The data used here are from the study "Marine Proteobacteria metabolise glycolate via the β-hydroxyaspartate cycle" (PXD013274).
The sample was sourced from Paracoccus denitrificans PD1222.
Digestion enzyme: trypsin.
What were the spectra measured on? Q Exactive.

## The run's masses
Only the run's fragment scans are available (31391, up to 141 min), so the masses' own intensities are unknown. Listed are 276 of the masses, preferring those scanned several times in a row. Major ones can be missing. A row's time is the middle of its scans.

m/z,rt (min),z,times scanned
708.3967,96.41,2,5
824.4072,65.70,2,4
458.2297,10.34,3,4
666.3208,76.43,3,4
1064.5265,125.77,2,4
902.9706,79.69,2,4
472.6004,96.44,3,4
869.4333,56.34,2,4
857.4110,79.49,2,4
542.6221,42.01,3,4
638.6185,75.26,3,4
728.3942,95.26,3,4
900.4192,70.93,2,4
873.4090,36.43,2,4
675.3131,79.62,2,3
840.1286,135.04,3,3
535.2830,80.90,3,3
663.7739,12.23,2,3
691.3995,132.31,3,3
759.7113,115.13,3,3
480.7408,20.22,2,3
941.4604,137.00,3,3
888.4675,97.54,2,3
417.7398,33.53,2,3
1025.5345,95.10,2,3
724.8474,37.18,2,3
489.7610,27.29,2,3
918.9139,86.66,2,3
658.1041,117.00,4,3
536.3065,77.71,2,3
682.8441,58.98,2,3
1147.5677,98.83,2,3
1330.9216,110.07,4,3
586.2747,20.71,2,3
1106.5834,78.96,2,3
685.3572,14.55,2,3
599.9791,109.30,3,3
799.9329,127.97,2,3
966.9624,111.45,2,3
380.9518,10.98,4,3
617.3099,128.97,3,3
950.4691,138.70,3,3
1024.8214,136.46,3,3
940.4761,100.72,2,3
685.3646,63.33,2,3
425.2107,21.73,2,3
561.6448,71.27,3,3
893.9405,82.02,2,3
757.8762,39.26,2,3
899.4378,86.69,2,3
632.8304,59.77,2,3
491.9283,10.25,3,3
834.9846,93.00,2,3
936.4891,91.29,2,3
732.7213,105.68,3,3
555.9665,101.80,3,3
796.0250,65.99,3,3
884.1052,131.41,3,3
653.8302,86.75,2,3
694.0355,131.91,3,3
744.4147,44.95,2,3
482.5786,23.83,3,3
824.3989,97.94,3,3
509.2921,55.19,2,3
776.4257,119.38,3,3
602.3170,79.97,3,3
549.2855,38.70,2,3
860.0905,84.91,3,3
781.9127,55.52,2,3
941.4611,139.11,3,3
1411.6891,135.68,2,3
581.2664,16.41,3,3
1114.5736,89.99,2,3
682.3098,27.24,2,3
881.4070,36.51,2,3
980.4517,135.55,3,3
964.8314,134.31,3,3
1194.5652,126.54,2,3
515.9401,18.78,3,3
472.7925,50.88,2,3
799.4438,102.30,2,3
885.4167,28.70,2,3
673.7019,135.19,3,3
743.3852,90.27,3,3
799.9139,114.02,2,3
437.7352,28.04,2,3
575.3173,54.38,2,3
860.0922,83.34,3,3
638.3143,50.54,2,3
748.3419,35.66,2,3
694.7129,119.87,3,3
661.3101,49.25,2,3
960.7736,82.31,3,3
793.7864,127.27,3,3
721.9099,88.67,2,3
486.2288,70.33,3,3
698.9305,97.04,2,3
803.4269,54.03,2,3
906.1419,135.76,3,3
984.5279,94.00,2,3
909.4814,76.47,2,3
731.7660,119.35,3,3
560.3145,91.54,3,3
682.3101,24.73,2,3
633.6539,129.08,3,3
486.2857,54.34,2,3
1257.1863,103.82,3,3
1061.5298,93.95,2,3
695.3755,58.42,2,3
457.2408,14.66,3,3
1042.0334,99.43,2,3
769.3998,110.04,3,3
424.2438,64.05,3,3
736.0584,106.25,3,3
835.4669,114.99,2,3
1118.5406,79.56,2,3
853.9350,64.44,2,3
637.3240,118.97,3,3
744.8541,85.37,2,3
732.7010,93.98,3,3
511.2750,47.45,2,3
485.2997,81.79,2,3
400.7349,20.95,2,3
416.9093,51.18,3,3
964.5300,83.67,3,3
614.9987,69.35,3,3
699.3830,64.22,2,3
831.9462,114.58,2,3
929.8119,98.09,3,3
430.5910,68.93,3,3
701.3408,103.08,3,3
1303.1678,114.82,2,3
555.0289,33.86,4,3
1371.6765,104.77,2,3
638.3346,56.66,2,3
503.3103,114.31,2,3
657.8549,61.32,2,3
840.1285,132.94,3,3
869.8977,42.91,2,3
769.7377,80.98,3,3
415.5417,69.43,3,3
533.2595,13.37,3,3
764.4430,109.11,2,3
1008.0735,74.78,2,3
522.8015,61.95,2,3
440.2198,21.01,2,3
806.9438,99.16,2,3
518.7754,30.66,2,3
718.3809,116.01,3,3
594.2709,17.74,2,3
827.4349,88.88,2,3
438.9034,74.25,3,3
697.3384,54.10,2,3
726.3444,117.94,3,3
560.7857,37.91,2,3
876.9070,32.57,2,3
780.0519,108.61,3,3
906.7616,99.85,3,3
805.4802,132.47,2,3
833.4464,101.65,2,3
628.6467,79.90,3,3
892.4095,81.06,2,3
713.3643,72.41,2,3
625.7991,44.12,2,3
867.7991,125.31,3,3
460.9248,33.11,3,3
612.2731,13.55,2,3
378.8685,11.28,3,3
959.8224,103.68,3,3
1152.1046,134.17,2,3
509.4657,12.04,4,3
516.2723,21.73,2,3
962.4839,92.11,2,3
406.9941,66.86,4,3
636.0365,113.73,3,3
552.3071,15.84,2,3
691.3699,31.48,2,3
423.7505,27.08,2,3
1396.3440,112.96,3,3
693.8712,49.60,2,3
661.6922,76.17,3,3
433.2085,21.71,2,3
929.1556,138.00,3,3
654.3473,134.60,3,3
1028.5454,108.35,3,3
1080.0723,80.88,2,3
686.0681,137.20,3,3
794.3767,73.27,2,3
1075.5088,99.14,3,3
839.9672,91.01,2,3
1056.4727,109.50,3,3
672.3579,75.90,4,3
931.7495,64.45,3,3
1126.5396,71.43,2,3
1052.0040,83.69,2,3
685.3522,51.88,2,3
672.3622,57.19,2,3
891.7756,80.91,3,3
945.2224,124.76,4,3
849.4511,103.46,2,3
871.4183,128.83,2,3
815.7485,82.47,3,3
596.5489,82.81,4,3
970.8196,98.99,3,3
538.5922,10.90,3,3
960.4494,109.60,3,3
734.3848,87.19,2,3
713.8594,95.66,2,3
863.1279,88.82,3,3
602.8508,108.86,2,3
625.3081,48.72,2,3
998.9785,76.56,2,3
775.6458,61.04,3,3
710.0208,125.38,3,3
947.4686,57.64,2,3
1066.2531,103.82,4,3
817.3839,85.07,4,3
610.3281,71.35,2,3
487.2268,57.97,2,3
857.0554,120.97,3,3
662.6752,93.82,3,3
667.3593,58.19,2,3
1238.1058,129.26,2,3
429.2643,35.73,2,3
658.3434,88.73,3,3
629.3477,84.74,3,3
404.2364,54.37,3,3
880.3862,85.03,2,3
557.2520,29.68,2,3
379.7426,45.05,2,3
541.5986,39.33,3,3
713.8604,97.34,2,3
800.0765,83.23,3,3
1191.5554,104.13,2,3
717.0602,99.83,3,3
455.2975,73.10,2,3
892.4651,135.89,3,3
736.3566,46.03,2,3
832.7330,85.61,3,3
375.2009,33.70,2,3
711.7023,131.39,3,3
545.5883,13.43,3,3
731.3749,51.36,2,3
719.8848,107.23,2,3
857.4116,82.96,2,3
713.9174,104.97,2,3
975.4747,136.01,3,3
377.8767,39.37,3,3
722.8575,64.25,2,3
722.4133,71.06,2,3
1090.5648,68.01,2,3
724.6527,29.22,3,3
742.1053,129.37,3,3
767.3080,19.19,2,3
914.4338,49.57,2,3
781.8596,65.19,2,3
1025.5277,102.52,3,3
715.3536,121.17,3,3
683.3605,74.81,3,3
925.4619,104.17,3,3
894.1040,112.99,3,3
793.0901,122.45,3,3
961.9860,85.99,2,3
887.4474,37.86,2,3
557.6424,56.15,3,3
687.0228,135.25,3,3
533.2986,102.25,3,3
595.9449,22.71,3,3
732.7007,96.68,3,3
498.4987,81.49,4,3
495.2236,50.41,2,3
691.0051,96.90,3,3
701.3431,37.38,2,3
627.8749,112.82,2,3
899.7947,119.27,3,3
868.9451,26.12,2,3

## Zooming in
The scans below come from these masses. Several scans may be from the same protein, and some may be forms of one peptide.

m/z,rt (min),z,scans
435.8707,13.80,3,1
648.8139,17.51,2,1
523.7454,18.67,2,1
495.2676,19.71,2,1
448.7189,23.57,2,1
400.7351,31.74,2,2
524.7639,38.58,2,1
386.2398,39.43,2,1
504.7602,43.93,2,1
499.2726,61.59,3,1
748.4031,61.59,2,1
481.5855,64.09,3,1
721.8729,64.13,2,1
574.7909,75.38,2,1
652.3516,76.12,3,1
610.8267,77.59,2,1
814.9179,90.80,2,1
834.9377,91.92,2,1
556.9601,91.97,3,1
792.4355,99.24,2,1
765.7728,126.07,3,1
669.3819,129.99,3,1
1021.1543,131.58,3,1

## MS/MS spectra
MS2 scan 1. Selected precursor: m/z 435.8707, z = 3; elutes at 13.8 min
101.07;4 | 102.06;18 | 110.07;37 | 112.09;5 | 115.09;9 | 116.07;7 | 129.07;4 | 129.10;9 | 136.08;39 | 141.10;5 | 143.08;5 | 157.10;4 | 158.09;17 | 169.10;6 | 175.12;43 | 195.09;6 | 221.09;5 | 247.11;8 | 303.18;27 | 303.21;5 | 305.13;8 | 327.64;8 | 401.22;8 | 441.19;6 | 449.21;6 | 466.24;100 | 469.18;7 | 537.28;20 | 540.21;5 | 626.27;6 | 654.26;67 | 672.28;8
Assigned peaks:
y1 +R	175.12
y3 +GA	303.18
y4 +Y	466.24
y5 +A	537.28
b6	672.28
y1-17	158.09
y4-17	449.21
b4-18	469.18
b5-18	540.21
b6-18	654.26
b6-18^2	327.64
a1	102.06
internal GA-28	101.07
internal GA	129.07
internal PA-28	141.10
internal PA	169.10
internal GH	195.09
internal YG	221.09
imm. H	110.07
imm. R-17	112.09
imm. Y	136.08
Candidates, best first:
1. EYGHANPAYGAR: 90%
From: SGNH/GDSL hydrolase family protein (Pden_2099, A1B3U7)

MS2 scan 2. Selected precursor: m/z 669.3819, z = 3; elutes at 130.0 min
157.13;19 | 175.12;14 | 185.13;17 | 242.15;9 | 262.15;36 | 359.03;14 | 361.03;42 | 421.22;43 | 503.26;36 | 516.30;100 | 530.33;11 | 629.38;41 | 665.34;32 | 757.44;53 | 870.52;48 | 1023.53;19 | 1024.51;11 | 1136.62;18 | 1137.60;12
Assigned peaks:
y1 +R	175.12
y4 +PMI	516.30
y5 +I	629.38
y6 +Q	757.44
y7 +L	870.52
b4	421.22
b6 +PF	665.34
b10	1023.53
b11 +L	1136.62
b10-18^2	503.26
internal AL-28	157.13
internal AL	185.13
internal LQ	242.15
Candidates, best first:
1. HSPVPFLSSALLQIPMIR: 90%
From: Aspartate/glutamate racemase family protein (Pden_4937, A1BBV3)

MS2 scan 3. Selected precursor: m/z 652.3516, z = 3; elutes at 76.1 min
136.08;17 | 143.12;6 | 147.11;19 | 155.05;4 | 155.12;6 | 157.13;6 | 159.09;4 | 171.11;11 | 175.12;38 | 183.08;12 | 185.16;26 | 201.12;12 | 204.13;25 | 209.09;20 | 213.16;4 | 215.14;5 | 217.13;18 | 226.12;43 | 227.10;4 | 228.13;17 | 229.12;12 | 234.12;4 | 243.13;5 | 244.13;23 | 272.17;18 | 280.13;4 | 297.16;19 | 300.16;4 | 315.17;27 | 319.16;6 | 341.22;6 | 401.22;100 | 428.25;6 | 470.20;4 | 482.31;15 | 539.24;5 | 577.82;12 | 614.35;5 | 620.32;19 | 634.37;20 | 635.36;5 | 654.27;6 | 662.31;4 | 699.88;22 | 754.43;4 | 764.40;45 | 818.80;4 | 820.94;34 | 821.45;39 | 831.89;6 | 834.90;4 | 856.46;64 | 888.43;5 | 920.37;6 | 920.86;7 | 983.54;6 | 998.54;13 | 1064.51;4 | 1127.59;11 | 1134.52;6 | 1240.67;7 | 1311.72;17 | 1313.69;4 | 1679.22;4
Assigned peaks:
y1 +R	175.12
y3 +PE	401.22
y10^2	577.82
y11^2 +L	634.37
y12^2 +M	699.88
y13^2 +E	764.40
y14^2 +L	820.94
y15^2 +A	856.46
b2 +DK	244.13
b3 +A	315.17
b4 +L	428.25
b2-18	226.12
b2-17	227.10
b3-18	297.16
internal AV-28	143.12
internal AV	171.11
internal LE-28	215.14
internal VQ	228.13
internal LE	243.13
internal VQI	341.22
y14^2+i	821.45
Candidates, best first:
1. DKALEMLAAVQIRDPER: 99%
From: ABC transporter related protein (Pden_1251, A1B1G2)

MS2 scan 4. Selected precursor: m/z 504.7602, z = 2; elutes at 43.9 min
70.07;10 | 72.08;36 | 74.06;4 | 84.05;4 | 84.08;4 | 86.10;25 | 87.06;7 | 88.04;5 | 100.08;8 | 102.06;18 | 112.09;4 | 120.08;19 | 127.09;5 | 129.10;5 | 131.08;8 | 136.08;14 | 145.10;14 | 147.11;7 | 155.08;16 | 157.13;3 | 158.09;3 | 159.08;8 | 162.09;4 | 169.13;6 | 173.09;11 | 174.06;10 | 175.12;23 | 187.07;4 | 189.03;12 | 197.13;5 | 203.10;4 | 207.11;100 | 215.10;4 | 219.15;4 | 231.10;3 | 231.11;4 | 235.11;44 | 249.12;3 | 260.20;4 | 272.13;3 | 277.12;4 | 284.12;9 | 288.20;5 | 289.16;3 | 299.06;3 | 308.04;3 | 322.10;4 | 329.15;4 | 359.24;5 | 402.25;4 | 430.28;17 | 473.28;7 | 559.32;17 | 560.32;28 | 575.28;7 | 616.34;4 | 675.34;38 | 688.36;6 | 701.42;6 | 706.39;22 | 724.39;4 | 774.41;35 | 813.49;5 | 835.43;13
Assigned peaks:
y1 +R	175.12
y2 +N	289.16
y3 +L	402.25
y4 +A	473.28
y5 +S	560.32
y6 +D	675.34
y7 +V	774.41
b2 +SF	235.11
y1-17	158.09
y2-17	272.13
a2	207.11
internal SA-28	131.08
internal SA	159.08
internal VD	215.10
imm. V	72.08
imm. L/I	86.10
imm. N	87.06
imm. D	88.04
imm. R-17	112.09
imm. F	120.08
Candidates, best first:
1. SFVDSALNR: 99%
From: Binding-protein-dependent transport systems inner membrane component (Pden_1327, A1B1N8)

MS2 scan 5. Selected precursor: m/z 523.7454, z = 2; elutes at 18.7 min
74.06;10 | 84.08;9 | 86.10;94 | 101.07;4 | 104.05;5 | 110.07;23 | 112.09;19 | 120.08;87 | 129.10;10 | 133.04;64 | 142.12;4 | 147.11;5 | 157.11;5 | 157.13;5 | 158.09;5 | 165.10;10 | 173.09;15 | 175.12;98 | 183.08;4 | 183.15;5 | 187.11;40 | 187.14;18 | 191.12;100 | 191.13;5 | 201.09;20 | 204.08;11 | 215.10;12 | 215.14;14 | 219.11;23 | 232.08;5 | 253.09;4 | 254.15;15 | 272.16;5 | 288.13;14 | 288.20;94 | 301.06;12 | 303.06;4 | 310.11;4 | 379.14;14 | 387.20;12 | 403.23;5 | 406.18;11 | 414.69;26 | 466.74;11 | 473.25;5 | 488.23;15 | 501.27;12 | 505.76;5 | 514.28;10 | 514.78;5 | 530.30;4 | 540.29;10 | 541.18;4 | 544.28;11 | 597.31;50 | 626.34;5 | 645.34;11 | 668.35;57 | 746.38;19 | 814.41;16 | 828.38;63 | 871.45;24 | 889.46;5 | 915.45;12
Assigned peaks:
y1 +R	175.12
y2 +L	288.20
y3 +D	403.23
y4 +H	540.29
y5 +G	597.31
y6 +A	668.35
y7 +C(cam)	828.38
y7^2	414.69
y8^2 +F	488.23
b2 +AF	219.11
b3 +C(cam)	379.14
y1-18	157.11
y1-17	158.09
y7-17^2	406.18
a2	191.12
internal C(cam)A-28	204.08
internal C(cam)A	232.08
internal HD	253.09
internal GHD	310.11
imm. L/I	86.10
imm. H	110.07
imm. R-17	112.09
imm. F	120.08
imm. C(cam)	133.04
Candidates, best first:
1. AFC(cam)AGHDLR: 99%
From: Enoyl-CoA hydratase domain-containing protein 3, mitochondrial (Pden_2967, A1B6A7)

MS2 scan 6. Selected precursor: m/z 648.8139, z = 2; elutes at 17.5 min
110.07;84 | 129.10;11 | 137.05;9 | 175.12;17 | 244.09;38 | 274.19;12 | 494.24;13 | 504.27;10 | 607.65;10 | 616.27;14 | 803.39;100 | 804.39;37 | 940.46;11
Assigned peaks:
y1 +R	175.12
y2 +V	274.19
y4 +TE	504.27
y7 +PSD	803.39
y8 +H	940.46
b3 +DGA	244.09
b5 +IH	494.24
imm. H	110.07
Candidates, best first:
1. DGAIHPSDTEVR: 99%
From: SGNH/GDSL hydrolase family protein (Pden_2099, A1B3U7)

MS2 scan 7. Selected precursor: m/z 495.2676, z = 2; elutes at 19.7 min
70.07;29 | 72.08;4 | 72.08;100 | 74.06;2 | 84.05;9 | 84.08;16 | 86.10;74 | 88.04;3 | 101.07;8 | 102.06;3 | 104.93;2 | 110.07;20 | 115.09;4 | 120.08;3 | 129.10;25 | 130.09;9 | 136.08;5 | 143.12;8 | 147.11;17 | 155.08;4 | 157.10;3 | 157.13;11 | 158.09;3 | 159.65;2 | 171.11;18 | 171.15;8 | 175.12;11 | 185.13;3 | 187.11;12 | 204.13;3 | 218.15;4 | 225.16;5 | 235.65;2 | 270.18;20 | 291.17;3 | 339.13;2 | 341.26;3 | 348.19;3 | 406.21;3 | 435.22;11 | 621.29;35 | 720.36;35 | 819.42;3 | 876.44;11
Assigned peaks:
y1 +K	147.11
y2 +G	204.13
y3 +S	291.17
y4 +G	348.19
y5 +S	435.22
y7 +GE	621.29
y8 +V	720.36
y9 +V	819.42
y10 +G	876.44
b2 +LG	171.11
b3 +V	270.18
y1-18	129.10
y1-17	130.09
y2-17	187.11
a2	143.12
internal GV	157.10
imm. V	72.08
imm. E-18	84.05
imm. K-17	84.08
imm. L/I	86.10
imm. E	102.06
Candidates, best first:
1. LGVVGESGSGK: 99%
From: ABC transporter related protein (Pden_1251, A1B1G2)

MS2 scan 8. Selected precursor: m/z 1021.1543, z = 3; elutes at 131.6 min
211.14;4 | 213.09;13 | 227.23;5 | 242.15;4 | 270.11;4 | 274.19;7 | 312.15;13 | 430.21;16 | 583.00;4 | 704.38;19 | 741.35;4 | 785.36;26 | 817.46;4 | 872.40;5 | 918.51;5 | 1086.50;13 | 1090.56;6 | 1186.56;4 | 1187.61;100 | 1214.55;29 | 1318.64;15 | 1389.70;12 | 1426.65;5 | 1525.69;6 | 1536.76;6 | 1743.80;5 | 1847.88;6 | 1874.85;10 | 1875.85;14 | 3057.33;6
Assigned peaks:
y2 +VR	274.19
y6	704.38
y7 +I	817.46
y8 +T	918.51
y10 +GD	1090.56
y11 +P	1187.61
y12 +M	1318.64
y13 +A	1389.70
y14 +F	1536.76
y17 +PDV	1847.88
b6	785.36
b9 +PGF	1086.50
b10 +Q	1214.55
b12 +PD	1426.65
b13 +V	1525.69
b15 +FA	1743.80
b15^2	872.40
b16 +M	1874.85
a10	1186.56
internal PD	213.09
internal PGD	270.11
internal PDV	312.15
internal PGFQ	430.21
b16+i	1875.85
Candidates, best first:
1. DRPETWPGFQPDVFAMPGDTIGMLEVR: 99%
From: SGNH/GDSL hydrolase family protein (Pden_2099, A1B3U7)

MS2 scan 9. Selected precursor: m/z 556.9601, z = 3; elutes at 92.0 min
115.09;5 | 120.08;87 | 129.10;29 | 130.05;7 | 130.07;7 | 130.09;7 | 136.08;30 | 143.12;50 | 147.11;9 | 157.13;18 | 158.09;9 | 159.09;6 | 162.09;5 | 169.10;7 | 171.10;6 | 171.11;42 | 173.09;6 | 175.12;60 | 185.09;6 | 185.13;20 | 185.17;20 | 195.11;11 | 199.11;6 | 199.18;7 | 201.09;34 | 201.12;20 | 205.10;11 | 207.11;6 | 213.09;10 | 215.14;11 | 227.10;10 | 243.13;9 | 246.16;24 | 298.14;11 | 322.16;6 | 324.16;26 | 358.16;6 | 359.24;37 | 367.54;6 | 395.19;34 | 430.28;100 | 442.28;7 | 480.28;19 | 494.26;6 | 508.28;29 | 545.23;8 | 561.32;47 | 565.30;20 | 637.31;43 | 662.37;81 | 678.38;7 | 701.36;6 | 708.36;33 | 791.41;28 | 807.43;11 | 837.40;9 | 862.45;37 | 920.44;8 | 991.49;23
Assigned peaks:
y1 +R	175.12
y2 +A	246.16
y3 +L	359.24
y4 +A	430.28
y5 +M	561.32
y6 +T	662.37
y7 +E	791.41
y8 +A	862.45
y9 +E	991.49
y13^2	701.36
b2 +VA	171.11
b5 +PPE	494.26
b6 +A	565.30
b7 +L	678.38
b8 +E	807.43
y1-17	158.09
a2	143.12
internal AL-28	157.13
internal AP	169.10
internal EA-28	173.09
internal AL	185.13
internal PP	195.11
internal PE-28	199.11
internal EA	201.09
internal LE-28	215.14
internal PE	227.10
internal LE	243.13
internal PEA	298.14
internal PPE	324.16
internal APPE	395.19
internal PPEAL	508.28
Candidates, best first:
1. VAPPEALEAETMALAR: 99%
From: Enoyl-CoA hydratase domain-containing protein 3, mitochondrial (Pden_2967, A1B6A7)

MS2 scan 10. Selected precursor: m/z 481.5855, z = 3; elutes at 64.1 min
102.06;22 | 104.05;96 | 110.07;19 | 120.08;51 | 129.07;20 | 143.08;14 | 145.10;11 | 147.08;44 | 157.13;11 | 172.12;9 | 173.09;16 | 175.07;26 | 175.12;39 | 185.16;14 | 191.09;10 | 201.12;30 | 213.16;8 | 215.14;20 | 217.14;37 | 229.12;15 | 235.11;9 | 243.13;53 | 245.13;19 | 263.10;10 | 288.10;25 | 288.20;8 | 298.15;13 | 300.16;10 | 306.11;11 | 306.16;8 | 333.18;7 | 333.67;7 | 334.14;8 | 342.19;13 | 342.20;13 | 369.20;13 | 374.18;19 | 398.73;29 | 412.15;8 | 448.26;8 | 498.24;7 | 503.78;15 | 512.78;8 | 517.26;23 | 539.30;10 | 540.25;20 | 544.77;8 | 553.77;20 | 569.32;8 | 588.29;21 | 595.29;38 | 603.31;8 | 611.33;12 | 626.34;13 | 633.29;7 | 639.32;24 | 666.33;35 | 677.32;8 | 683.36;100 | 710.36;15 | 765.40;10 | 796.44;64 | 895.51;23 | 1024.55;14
Assigned peaks:
y1 +R	175.12
y2 +I	288.20
y4 +NH	539.30
y5 +S	626.34
y6 +G	683.36
y6^2	342.19
y7 +L	796.44
y7^2	398.73
y8 +V	895.51
y8^2	448.26
y9 +E	1024.55
y9^2	512.78
y10^2 +L	569.32
b2 +SS	175.07
b3 +M	306.11
y6-17	666.33
y6-18^2	333.18
y6-17^2	333.67
y9-18^2	503.78
b3-18	288.10
a2	147.08
internal VL-28	185.16
internal EV-28	201.12
internal VL	213.16
internal LE-28	215.14
internal ML-28	217.14
internal EV	229.12
internal LE	243.13
internal ML	245.13
internal MLE	374.18
imm. E	102.06
imm. M	104.05
imm. H	110.07
Candidates, best first:
1. SSMLEVLGSNHIR: 99%
From: Binding-protein-dependent transport systems inner membrane component (Pden_1327, A1B1N8)
Likely also present: DGRPNVALADFVAPEGHR, 4+, precursor 481.00. Ions: y3 369.20, y4 498.24, b5 540.25, y5 595.29, b6 639.32, b7 710.36, y7 765.40

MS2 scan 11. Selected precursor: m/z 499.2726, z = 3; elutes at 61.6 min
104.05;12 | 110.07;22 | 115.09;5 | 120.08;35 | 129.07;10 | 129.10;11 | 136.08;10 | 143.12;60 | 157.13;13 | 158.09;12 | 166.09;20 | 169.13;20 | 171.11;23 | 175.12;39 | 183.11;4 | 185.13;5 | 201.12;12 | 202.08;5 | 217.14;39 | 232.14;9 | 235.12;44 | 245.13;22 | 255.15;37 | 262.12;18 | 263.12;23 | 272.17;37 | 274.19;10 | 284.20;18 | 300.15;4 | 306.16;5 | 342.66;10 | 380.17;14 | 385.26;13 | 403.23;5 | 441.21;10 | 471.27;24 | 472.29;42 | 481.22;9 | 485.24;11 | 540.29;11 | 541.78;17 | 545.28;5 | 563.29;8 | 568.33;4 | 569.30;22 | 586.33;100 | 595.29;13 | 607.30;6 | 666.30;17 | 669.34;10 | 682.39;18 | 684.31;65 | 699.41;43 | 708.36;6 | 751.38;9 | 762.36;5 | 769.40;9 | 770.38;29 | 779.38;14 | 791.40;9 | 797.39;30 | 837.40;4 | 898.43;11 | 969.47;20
Assigned peaks:
y1 +R	175.12
y2 +P	272.17
y3 +L	385.26
y4 +S	472.29
y5 +N	586.33
y6 +L	699.41
b2 +HP	235.12
b6	684.31
b6^2	342.66
b7 +L	797.39
y1-17	158.09
y2-17	255.15
y5-18	568.33
y5-17	569.30
y6-17	682.39
b3-18	380.17
b4-18	481.22
b6-18	666.30
b7-18	779.38
a7	769.40
internal GL-28	143.12
internal GL	171.11
internal SL-18	183.11
internal SL	201.12
internal NS	202.08
internal GLL	284.20
imm. H	110.07
imm. Y	136.08
Candidates, best first:
1. HPYTQGLLNSLPR: 99%
From: ABC transporter related protein (Pden_1251, A1B1G2)

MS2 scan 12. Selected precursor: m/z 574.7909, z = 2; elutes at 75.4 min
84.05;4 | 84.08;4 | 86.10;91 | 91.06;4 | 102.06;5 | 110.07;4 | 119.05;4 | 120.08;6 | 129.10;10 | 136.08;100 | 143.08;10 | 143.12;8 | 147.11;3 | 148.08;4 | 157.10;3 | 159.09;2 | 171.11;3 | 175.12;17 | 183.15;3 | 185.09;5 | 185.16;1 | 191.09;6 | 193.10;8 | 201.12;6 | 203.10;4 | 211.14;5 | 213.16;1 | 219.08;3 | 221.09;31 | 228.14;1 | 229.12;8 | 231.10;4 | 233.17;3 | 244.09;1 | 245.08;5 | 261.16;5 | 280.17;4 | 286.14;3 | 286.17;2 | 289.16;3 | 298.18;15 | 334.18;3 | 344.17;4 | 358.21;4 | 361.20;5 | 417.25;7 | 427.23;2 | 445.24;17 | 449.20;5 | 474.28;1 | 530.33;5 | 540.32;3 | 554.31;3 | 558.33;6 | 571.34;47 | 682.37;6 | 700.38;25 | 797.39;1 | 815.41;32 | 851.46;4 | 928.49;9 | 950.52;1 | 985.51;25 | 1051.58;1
Assigned peaks:
y1 +R	175.12
y2 +W	361.20
y3 +L	474.28
y4 +P	571.34
y4^2	286.17
y5 +E	700.38
y6 +D	815.41
y7 +L	928.49
y8 +G	985.51
b2 +YG	221.09
b3 +L	334.18
b4 +D	449.20
y2-17	344.17
y4-17	554.31
y5-18	682.37
y6-18	797.39
a2	193.10
internal GL-28	143.12
internal GL	171.11
internal PL-28	183.15
internal LD-28	201.12
internal PL	211.14
internal LD	229.12
internal DE	245.08
internal GLD	286.14
imm. E-18	84.05
imm. L/I	86.10
imm. E	102.06
imm. Y	136.08
imm. W	159.09
Candidates, best first:
1. YGLDEPLWR: 99%
From: Binding-protein-dependent transport systems inner membrane component (Pden_1327, A1B1N8)

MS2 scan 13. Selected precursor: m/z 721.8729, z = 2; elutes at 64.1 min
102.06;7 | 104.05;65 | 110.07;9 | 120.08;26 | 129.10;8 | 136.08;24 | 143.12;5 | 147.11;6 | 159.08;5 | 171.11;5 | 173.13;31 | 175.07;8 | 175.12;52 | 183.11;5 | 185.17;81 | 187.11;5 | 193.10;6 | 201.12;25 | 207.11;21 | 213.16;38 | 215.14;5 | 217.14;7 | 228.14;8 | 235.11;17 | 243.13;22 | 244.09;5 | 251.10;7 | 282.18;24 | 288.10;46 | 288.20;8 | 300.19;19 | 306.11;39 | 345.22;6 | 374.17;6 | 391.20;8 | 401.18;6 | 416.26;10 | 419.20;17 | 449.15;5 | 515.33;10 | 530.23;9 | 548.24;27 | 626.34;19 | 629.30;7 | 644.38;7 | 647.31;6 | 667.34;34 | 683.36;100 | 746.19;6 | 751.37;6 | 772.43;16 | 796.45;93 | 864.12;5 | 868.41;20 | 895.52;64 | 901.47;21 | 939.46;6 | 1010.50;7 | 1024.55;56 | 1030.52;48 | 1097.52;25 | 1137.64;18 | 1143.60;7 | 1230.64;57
The same neutral mass as scan 10, at another charge and at about the same time. Recurring here: that scan's b3, y1, y2, y5, y6, y7, y8 and y9.
Assigned peaks:
y1 +R	175.12
y2 +I	288.20
y5 +SNH	626.34
y6 +G	683.36
y7 +L	796.45
y8 +V	895.52
y9 +E	1024.55
y10 +L	1137.64
b2 +SS	175.07
b3 +M	306.11
b4 +L	419.20
b5 +E	548.24
b6 +V	647.31
b3-18	288.10
b4-18	401.18
b5-18	530.23
b6-18	629.30
a4	391.20
internal LG-28	143.12
internal LG	171.11
internal LE-28	215.14
internal LE	243.13
imm. E	102.06
imm. M	104.05
imm. H	110.07
Candidates, best first:
1. SSMLEVLGSNHIR: 99%
From: Binding-protein-dependent transport systems inner membrane component (Pden_1327, A1B1N8)
Likely also present: IVSIEEQEVAGLR, 2+, precursor 721.90. Ions: b2 213.16, b3 300.19, y3 345.22, y4 416.26, y5 515.33, y6 644.38, y7 772.43, y8 901.47, y9 1030.52, y10 1143.60, y11 1230.64

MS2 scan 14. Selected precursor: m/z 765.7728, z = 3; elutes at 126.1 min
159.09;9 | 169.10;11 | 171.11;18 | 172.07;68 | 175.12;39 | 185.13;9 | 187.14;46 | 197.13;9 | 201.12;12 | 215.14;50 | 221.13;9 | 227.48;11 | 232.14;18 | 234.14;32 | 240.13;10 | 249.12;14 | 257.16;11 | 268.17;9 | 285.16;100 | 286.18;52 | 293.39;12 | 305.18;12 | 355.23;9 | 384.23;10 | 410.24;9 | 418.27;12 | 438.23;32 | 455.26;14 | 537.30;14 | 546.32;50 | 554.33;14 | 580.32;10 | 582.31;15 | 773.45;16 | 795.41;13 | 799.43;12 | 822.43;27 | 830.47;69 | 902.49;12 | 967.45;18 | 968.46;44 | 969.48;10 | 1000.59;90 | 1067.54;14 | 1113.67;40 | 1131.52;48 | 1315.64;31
Assigned peaks:
y2 +SK	234.14
y3 +A	305.18
y4 +L	418.27
y6 +GA	546.32
y8 +NI	773.45
y9 +G	830.47
y11 +GL	1000.59
y12 +L	1113.67
b2 +GN	172.07
b3 +L	285.16
b4 +V	384.23
b5 +A	455.26
b6 +V	554.33
y4-17^2	201.12
b5-17	438.23
b6-17	537.30
a3	257.16
internal VA	171.11
internal AL	185.13
internal VVS-18	268.17
internal VVS	286.18
Candidates, best first:
1. GNLVAVVSNGTAVLGLGNIGALASK: 90%

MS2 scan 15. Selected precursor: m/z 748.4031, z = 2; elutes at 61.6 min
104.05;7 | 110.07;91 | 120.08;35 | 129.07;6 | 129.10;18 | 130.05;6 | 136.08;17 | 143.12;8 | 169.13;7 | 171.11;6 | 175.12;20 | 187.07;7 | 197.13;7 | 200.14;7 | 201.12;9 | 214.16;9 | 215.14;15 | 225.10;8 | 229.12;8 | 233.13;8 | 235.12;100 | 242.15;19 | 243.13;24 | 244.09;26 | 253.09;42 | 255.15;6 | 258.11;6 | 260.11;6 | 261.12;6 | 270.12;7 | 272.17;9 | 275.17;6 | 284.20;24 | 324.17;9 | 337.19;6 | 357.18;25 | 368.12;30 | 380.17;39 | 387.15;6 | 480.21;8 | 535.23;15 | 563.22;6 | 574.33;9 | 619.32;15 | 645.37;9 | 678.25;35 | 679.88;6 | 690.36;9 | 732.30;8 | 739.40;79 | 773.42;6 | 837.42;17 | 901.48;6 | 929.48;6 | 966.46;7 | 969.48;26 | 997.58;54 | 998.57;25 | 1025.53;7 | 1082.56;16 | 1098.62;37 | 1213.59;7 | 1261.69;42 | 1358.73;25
Same neutral mass as scan 11, in a different charge state and at about the same time. The peaks in common include scan 11's b2, y1 and y2.
Assigned peaks:
y1 +R	175.12
y2 +P	272.17
y9	997.58
y10 +T	1098.62
y11 +Y	1261.69
y12 +P	1358.73
y12^2	679.88
b2 +HP	235.12
y2-17	255.15
b3-18	380.17
precursor-18^2	739.40
internal GL-28	143.12
internal GL	171.11
internal SL	201.12
internal PY-28	233.13
internal PY	261.12
internal GLL	284.20
imm. H	110.07
imm. Y	136.08
Candidates, best first:
1. HPYTQGLLNSLPR: 99%
From: ABC transporter related protein (Pden_1251, A1B1G2)

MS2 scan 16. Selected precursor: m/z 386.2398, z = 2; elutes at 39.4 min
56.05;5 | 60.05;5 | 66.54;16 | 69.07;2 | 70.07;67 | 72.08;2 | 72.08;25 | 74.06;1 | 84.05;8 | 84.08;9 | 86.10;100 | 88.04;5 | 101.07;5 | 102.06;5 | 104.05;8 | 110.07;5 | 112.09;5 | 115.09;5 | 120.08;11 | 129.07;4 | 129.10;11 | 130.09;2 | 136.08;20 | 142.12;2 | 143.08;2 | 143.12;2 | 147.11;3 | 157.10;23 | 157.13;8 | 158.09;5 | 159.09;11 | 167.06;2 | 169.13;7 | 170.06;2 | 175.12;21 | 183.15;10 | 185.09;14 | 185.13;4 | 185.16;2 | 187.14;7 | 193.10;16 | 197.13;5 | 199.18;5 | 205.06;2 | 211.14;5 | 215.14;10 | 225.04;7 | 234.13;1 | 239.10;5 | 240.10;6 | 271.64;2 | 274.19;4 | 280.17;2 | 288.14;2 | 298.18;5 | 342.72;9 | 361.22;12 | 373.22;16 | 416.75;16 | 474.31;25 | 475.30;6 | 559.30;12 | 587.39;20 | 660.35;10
Assigned peaks:
y1 +R	175.12
y2 +V	274.19
y3 +S	361.22
y4 +L	474.31
y5 +L	587.39
y6^2 +P	342.72
b2 +SP	185.09
b3 +L	298.18
y1-17	158.09
b3-18	280.17
a1	60.05
a2	157.10
internal PL-28	183.15
internal PL	211.14
imm. P	70.07
imm. V	72.08
imm. L/I	86.10
imm. R-17	112.09
Candidates, best first:
1. SPLLSVR: 99%
From: ABC transporter related protein (Pden_1251, A1B1G2)

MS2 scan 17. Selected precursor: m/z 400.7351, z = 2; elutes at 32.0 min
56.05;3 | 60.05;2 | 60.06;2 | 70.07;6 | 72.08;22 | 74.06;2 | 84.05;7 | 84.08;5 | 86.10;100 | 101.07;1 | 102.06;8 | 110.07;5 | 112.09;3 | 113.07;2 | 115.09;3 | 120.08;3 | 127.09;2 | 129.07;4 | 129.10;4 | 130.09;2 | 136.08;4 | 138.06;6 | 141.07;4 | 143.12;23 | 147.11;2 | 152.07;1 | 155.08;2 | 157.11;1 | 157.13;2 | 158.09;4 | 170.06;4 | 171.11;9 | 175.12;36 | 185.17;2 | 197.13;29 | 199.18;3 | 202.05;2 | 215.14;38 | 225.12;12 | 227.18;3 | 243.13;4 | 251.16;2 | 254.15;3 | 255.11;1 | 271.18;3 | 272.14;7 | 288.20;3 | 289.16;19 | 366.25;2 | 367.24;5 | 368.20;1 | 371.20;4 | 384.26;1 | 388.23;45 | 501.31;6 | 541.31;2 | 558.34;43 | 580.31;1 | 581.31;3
Assigned peaks:
y1 +R	175.12
y2 +N	289.16
y3 +V	388.23
y4 +L	501.31
y4^2	251.16
y5 +G	558.34
b2 +EL	243.13
y1-18	157.11
y1-17	158.09
y2-17	272.14
y3-17	371.20
y5-17	541.31
b2-18	225.12
a1	102.06
a2	215.14
internal LG-28	143.12
internal LG	171.11
imm. V	72.08
imm. E-18	84.05
imm. L/I	86.10
imm. R-17	112.09
Candidates, best first:
1. ELGLVNR: 99%
From: Enoyl-CoA hydratase domain-containing protein 3, mitochondrial (Pden_2967, A1B6A7)

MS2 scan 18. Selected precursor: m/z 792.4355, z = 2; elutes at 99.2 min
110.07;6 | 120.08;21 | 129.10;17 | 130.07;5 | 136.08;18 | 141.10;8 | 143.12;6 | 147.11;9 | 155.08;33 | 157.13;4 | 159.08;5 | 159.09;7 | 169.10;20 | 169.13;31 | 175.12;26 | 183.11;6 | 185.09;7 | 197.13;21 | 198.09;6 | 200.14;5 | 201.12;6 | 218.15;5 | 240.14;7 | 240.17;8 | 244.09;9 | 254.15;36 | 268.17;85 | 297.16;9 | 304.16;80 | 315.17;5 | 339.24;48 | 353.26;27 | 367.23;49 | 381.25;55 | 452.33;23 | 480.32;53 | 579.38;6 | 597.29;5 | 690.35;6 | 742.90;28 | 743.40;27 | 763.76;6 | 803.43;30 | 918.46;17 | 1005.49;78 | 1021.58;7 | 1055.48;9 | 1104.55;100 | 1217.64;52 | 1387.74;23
Assigned peaks:
y1 +R	175.12
y2 +E	304.16
y6	690.35
y7 +L	803.43
y8 +D	918.46
y9 +S	1005.49
y10 +V	1104.55
y11 +I	1217.64
y13 +GL	1387.74
y14^2 +P	742.90
b2 +VP	197.13
b3 +G	254.15
b4 +L	367.23
b5 +I	480.32
b6 +V	579.38
a2	169.13
a4	339.24
a5	452.33
internal PG	155.08
internal SA	159.08
internal LS-18	183.11
internal LS	201.12
internal PGL	268.17
internal PGLI	381.25
Candidates, best first:
1. VPGLIVSDLSALDER: 99%
From: Aspartate/glutamate racemase family protein (Pden_4937, A1BBV3)

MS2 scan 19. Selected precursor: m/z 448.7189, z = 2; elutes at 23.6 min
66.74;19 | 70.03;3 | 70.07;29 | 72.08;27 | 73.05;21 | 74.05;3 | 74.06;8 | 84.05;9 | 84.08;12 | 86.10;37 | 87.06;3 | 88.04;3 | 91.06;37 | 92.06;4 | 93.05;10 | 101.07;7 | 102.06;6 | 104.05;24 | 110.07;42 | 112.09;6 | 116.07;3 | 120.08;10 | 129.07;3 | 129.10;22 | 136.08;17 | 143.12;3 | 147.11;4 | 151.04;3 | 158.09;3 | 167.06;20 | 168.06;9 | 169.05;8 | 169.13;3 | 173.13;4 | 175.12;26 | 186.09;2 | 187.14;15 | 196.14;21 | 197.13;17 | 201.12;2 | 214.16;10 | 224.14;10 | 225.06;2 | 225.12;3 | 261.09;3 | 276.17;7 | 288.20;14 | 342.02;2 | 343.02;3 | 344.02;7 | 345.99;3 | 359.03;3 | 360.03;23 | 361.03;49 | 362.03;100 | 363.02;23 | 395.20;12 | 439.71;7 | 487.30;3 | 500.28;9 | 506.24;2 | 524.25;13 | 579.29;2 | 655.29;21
Assigned peaks:
y1 +R	175.12
y3 +GY	395.20
y4 +E	524.25
y5 +M	655.29
y1-17	158.09
y4-18	506.24
b2-18	224.14
b2-17	225.12
a1	101.07
a2	214.16
precursor-18^2	439.71
imm. E-18	84.05
imm. L/I	86.10
imm. E	102.06
imm. M	104.05
imm. R-17	112.09
imm. Y	136.08
Candidates, best first:
1. QIMEGYR: 98%
From: ABC transporter related protein (Pden_1251, A1B1G2)

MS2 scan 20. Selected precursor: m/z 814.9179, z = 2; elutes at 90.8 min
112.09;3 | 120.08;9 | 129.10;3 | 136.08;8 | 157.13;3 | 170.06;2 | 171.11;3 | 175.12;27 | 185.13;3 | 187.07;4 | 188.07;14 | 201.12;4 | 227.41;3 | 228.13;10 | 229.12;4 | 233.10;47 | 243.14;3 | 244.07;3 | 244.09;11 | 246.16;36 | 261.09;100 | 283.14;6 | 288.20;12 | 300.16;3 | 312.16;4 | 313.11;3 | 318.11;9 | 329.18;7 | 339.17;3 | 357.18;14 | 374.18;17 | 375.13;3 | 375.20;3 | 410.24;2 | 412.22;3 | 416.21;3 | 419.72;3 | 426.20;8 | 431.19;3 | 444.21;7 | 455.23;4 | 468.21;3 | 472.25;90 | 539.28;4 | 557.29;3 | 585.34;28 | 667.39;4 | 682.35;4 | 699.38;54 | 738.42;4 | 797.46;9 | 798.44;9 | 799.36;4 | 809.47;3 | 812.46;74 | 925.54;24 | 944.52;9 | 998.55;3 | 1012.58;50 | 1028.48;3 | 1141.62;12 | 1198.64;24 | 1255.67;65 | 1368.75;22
Assigned peaks:
y1 +R	175.12
y2 +A	246.16
y3 +E	375.20
y4 +P	472.25
y5 +L	585.34
y6 +N	699.38
y7 +L	812.46
y8 +I	925.54
y9 +S	1012.58
y10 +E	1141.62
y11 +G	1198.64
y12 +G	1255.67
y13 +L	1368.75
b2 +ME	261.09
b3 +L	374.18
b4 +G	431.19
y4-17	455.23
y6-17	682.35
b8-18	799.36
a2	233.10
internal LG	171.11
internal SI	201.12
internal LN	228.13
internal EL	243.14
internal GGE	244.09
internal ELG	300.16
internal ELGG	357.18
imm. R-17	112.09
Candidates, best first:
1. MELGGESILNLPEAR: 99%
From: ABC transporter related protein (Pden_1251, A1B1G2)
Likely also present: EGMLDYLAAPVAPQR, 2+, precursor 815.92. Ions: b2 187.07, b3 318.11, y6 667.39, y7 738.42, y8 809.47

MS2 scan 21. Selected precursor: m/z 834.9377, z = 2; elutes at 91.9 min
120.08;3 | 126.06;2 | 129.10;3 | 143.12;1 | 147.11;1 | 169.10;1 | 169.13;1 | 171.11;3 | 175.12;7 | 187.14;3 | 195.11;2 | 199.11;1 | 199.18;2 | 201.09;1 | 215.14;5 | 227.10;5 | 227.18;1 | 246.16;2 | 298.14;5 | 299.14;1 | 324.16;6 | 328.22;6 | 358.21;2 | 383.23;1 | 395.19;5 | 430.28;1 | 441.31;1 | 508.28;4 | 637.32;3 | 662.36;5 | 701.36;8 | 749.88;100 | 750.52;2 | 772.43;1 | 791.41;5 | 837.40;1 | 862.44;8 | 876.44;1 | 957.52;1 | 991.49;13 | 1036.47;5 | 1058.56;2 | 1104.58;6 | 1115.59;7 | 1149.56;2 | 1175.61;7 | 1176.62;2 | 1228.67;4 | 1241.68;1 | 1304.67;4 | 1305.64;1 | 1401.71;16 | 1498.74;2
The same neutral mass as scan 9, in a different charge state and at about the same time. Shared peaks include that scan's y1, y2, y4, y6, y7, y8, y9 and y13^2.
Assigned peaks:
y1 +R	175.12
y2 +A	246.16
y4 +AL	430.28
y6 +TM	662.36
y7 +E	791.41
y8 +A	862.44
y9 +E	991.49
y10 +L	1104.58
y11 +A	1175.61
y12 +E	1304.67
y13 +P	1401.71
y13^2	701.36
y14 +P	1498.74
y14^2	749.88
b2 +VA	171.11
a2	143.12
internal AP	169.10
internal PP	195.11
internal PE-28	199.11
internal EA	201.09
internal PE	227.10
internal PEA	298.14
internal PPE	324.16
internal APPE	395.19
internal PPEAL	508.28
internal PPEALE	637.32
Candidates, best first:
1. VAPPEALEAETMALAR: 99%
From: Enoyl-CoA hydratase domain-containing protein 3, mitochondrial (Pden_2967, A1B6A7)
Likely also present: TILILGTNAGQADLIR, 2+, precursor 834.98. Ions: b2 215.14, b3 328.22, b4 441.31, y7 772.43, y10 1058.56, y11 1115.59, y12 1228.67

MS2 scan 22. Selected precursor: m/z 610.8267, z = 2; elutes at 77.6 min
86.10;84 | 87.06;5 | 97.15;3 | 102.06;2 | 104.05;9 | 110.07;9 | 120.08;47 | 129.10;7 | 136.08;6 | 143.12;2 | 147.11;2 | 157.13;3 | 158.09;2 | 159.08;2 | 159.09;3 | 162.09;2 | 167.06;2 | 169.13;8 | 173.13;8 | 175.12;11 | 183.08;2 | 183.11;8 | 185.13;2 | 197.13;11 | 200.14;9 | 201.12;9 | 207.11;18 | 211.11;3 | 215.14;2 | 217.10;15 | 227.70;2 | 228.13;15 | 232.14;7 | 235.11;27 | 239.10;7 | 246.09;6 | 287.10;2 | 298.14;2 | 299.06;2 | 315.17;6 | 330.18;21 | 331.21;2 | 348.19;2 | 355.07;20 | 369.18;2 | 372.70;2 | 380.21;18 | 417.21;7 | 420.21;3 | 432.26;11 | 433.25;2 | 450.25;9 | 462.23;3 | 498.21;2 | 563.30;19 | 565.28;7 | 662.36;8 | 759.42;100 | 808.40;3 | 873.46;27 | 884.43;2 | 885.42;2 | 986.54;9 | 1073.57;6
Assigned peaks:
y1 +R	175.12
y2 +G	232.14
y3 +V	331.21
y4 +T	432.26
y5 +M	563.30
y6 +V	662.36
y7 +P	759.42
y7^2	380.21
y8 +N	873.46
y9 +L	986.54
y10 +S	1073.57
b2 +FS	235.11
b3 +L	348.19
b4 +N	462.23
y1-17	158.09
b2-18	217.10
b3-18	330.18
a2	207.11
internal PV-28	169.13
internal SL-28	173.13
internal SL-18	183.11
internal PV	197.13
internal LN-28	200.14
internal SL	201.12
internal LN	228.13
internal SLN	315.17
imm. L/I	86.10
imm. N	87.06
imm. M	104.05
imm. F	120.08
Candidates, best first:
1. FSLNPVMTVGR: 99%
From: ABC transporter related protein (Pden_1251, A1B1G2)

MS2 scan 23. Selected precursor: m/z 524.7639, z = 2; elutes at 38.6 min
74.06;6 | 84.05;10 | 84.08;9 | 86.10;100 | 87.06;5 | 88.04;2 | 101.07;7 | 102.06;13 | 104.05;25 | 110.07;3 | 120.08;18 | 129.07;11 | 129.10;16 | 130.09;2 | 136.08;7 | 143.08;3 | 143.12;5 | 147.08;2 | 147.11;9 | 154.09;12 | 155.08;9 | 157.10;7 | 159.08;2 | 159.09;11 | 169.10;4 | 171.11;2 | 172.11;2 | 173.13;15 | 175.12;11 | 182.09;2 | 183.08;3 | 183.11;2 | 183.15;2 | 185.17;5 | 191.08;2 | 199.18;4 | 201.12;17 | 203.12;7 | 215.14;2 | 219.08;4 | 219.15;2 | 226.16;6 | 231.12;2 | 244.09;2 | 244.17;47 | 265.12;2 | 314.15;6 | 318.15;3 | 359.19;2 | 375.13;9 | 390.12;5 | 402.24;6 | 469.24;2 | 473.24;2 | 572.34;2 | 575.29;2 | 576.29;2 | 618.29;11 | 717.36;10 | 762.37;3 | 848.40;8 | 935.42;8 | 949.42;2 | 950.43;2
Assigned peaks:
y1 +K	147.11
y2 +P	244.17
y3 +D	359.19
y5 +MQ	618.29
y6 +V	717.36
y7 +M	848.40
y8 +S	935.42
b2 +IS	201.12
y1-18	129.10
y1-17	130.09
y2-18	226.16
y4-18	469.24
b2-18	183.11
b3-18	314.15
a2	173.13
internal SM-28	191.08
internal MV-28	203.12
internal SM	219.08
internal MV	231.12
internal QD	244.09
internal SMV	318.15
internal MQD	375.13
imm. Q-17	84.05
imm. K-17	84.08
imm. L/I	86.10
imm. D	88.04
imm. Q	101.07
imm. M	104.05
Candidates, best first:
1. ISMVMQDPK: 99%
From: ABC transporter related protein (Pden_1251, A1B1G2)

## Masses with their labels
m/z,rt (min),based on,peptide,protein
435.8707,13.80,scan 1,EYGHANPAYGAR,SGNH/GDSL hydrolase family protein (A1B3U7)
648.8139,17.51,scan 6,DGAIHPSDTEVR,SGNH/GDSL hydrolase family protein (A1B3U7)
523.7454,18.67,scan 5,AFC(cam)AGHDLR,"Enoyl-CoA hydratase domain-containing protein 3, mitochondrial (A1B6A7)"
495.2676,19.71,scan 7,LGVVGESGSGK,ABC transporter related protein (A1B1G2)
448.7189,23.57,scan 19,QIMEGYR,ABC transporter related protein (A1B1G2)
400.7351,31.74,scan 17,ELGLVNR,"Enoyl-CoA hydratase domain-containing protein 3, mitochondrial (A1B6A7)"
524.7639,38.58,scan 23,ISMVMQDPK,ABC transporter related protein (A1B1G2)
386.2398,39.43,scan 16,SPLLSVR,ABC transporter related protein (A1B1G2)
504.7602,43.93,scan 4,SFVDSALNR,Binding-protein-dependent transport systems inner membrane component (A1B1N8)
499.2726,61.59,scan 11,HPYTQGLLNSLPR,ABC transporter related protein (A1B1G2)
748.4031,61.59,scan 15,HPYTQGLLNSLPR,ABC transporter related protein (A1B1G2)
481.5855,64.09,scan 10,SSMLEVLGSNHIR,Binding-protein-dependent transport systems inner membrane component (A1B1N8)
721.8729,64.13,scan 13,SSMLEVLGSNHIR,Binding-protein-dependent transport systems inner membrane component (A1B1N8)
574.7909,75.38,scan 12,YGLDEPLWR,Binding-protein-dependent transport systems inner membrane component (A1B1N8)
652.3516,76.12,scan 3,DKALEMLAAVQIRDPER,ABC transporter related protein (A1B1G2)
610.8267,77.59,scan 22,FSLNPVMTVGR,ABC transporter related protein (A1B1G2)
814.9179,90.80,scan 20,MELGGESILNLPEAR,ABC transporter related protein (A1B1G2)
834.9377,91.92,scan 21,VAPPEALEAETMALAR,"Enoyl-CoA hydratase domain-containing protein 3, mitochondrial (A1B6A7)"
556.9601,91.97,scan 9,VAPPEALEAETMALAR,"Enoyl-CoA hydratase domain-containing protein 3, mitochondrial (A1B6A7)"
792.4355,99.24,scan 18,VPGLIVSDLSALDER,Aspartate/glutamate racemase family protein (A1BBV3)
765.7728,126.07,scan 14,GNLVAVVSNGTAVLGLGNIGALASK,-
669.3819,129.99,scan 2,HSPVPFLSSALLQIPMIR,Aspartate/glutamate racemase family protein (A1BBV3)
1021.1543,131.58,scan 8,DRPETWPGFQPDVFAMPGDTIGMLEVR,SGNH/GDSL hydrolase family protein (A1B3U7)

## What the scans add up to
- Scans 1, 6 and 8: 3 peptides of SGNH/GDSL hydrolase family protein (Pden_2099, A1B3U7). These scans cover residues 23-61 and 238-249 of its 261 residues.
- Scans 2 and 18: 2 peptides of Aspartate/glutamate racemase family protein (Pden_4937, A1BBV3). These scans cover residues 96-113 and 121-135 of its 237 residues.
- Scans 3, 7, 11, 15, 16, 19, 20, 22 and 23: 8 peptides of ABC transporter related protein (Pden_1251, A1B1G2). These scans cover residues 2-8, 36-46, 68-82, 91-117, 129-145 and 246-258 of its 284 residues.
- Scans 4, 10, 12 and 13: 3 peptides of Binding-protein-dependent transport systems inner membrane component (Pden_1327, A1B1N8). These scans cover residues 53-61, 194-206 and 261-269 of its 305 residues.
- Scans 5, 9, 17 and 21: 3 peptides of Enoyl-CoA hydratase domain-containing protein 3, mitochondrial (Pden_2967, A1B6A7). These scans cover residues 64-72 and 183-205 of its 266 residues.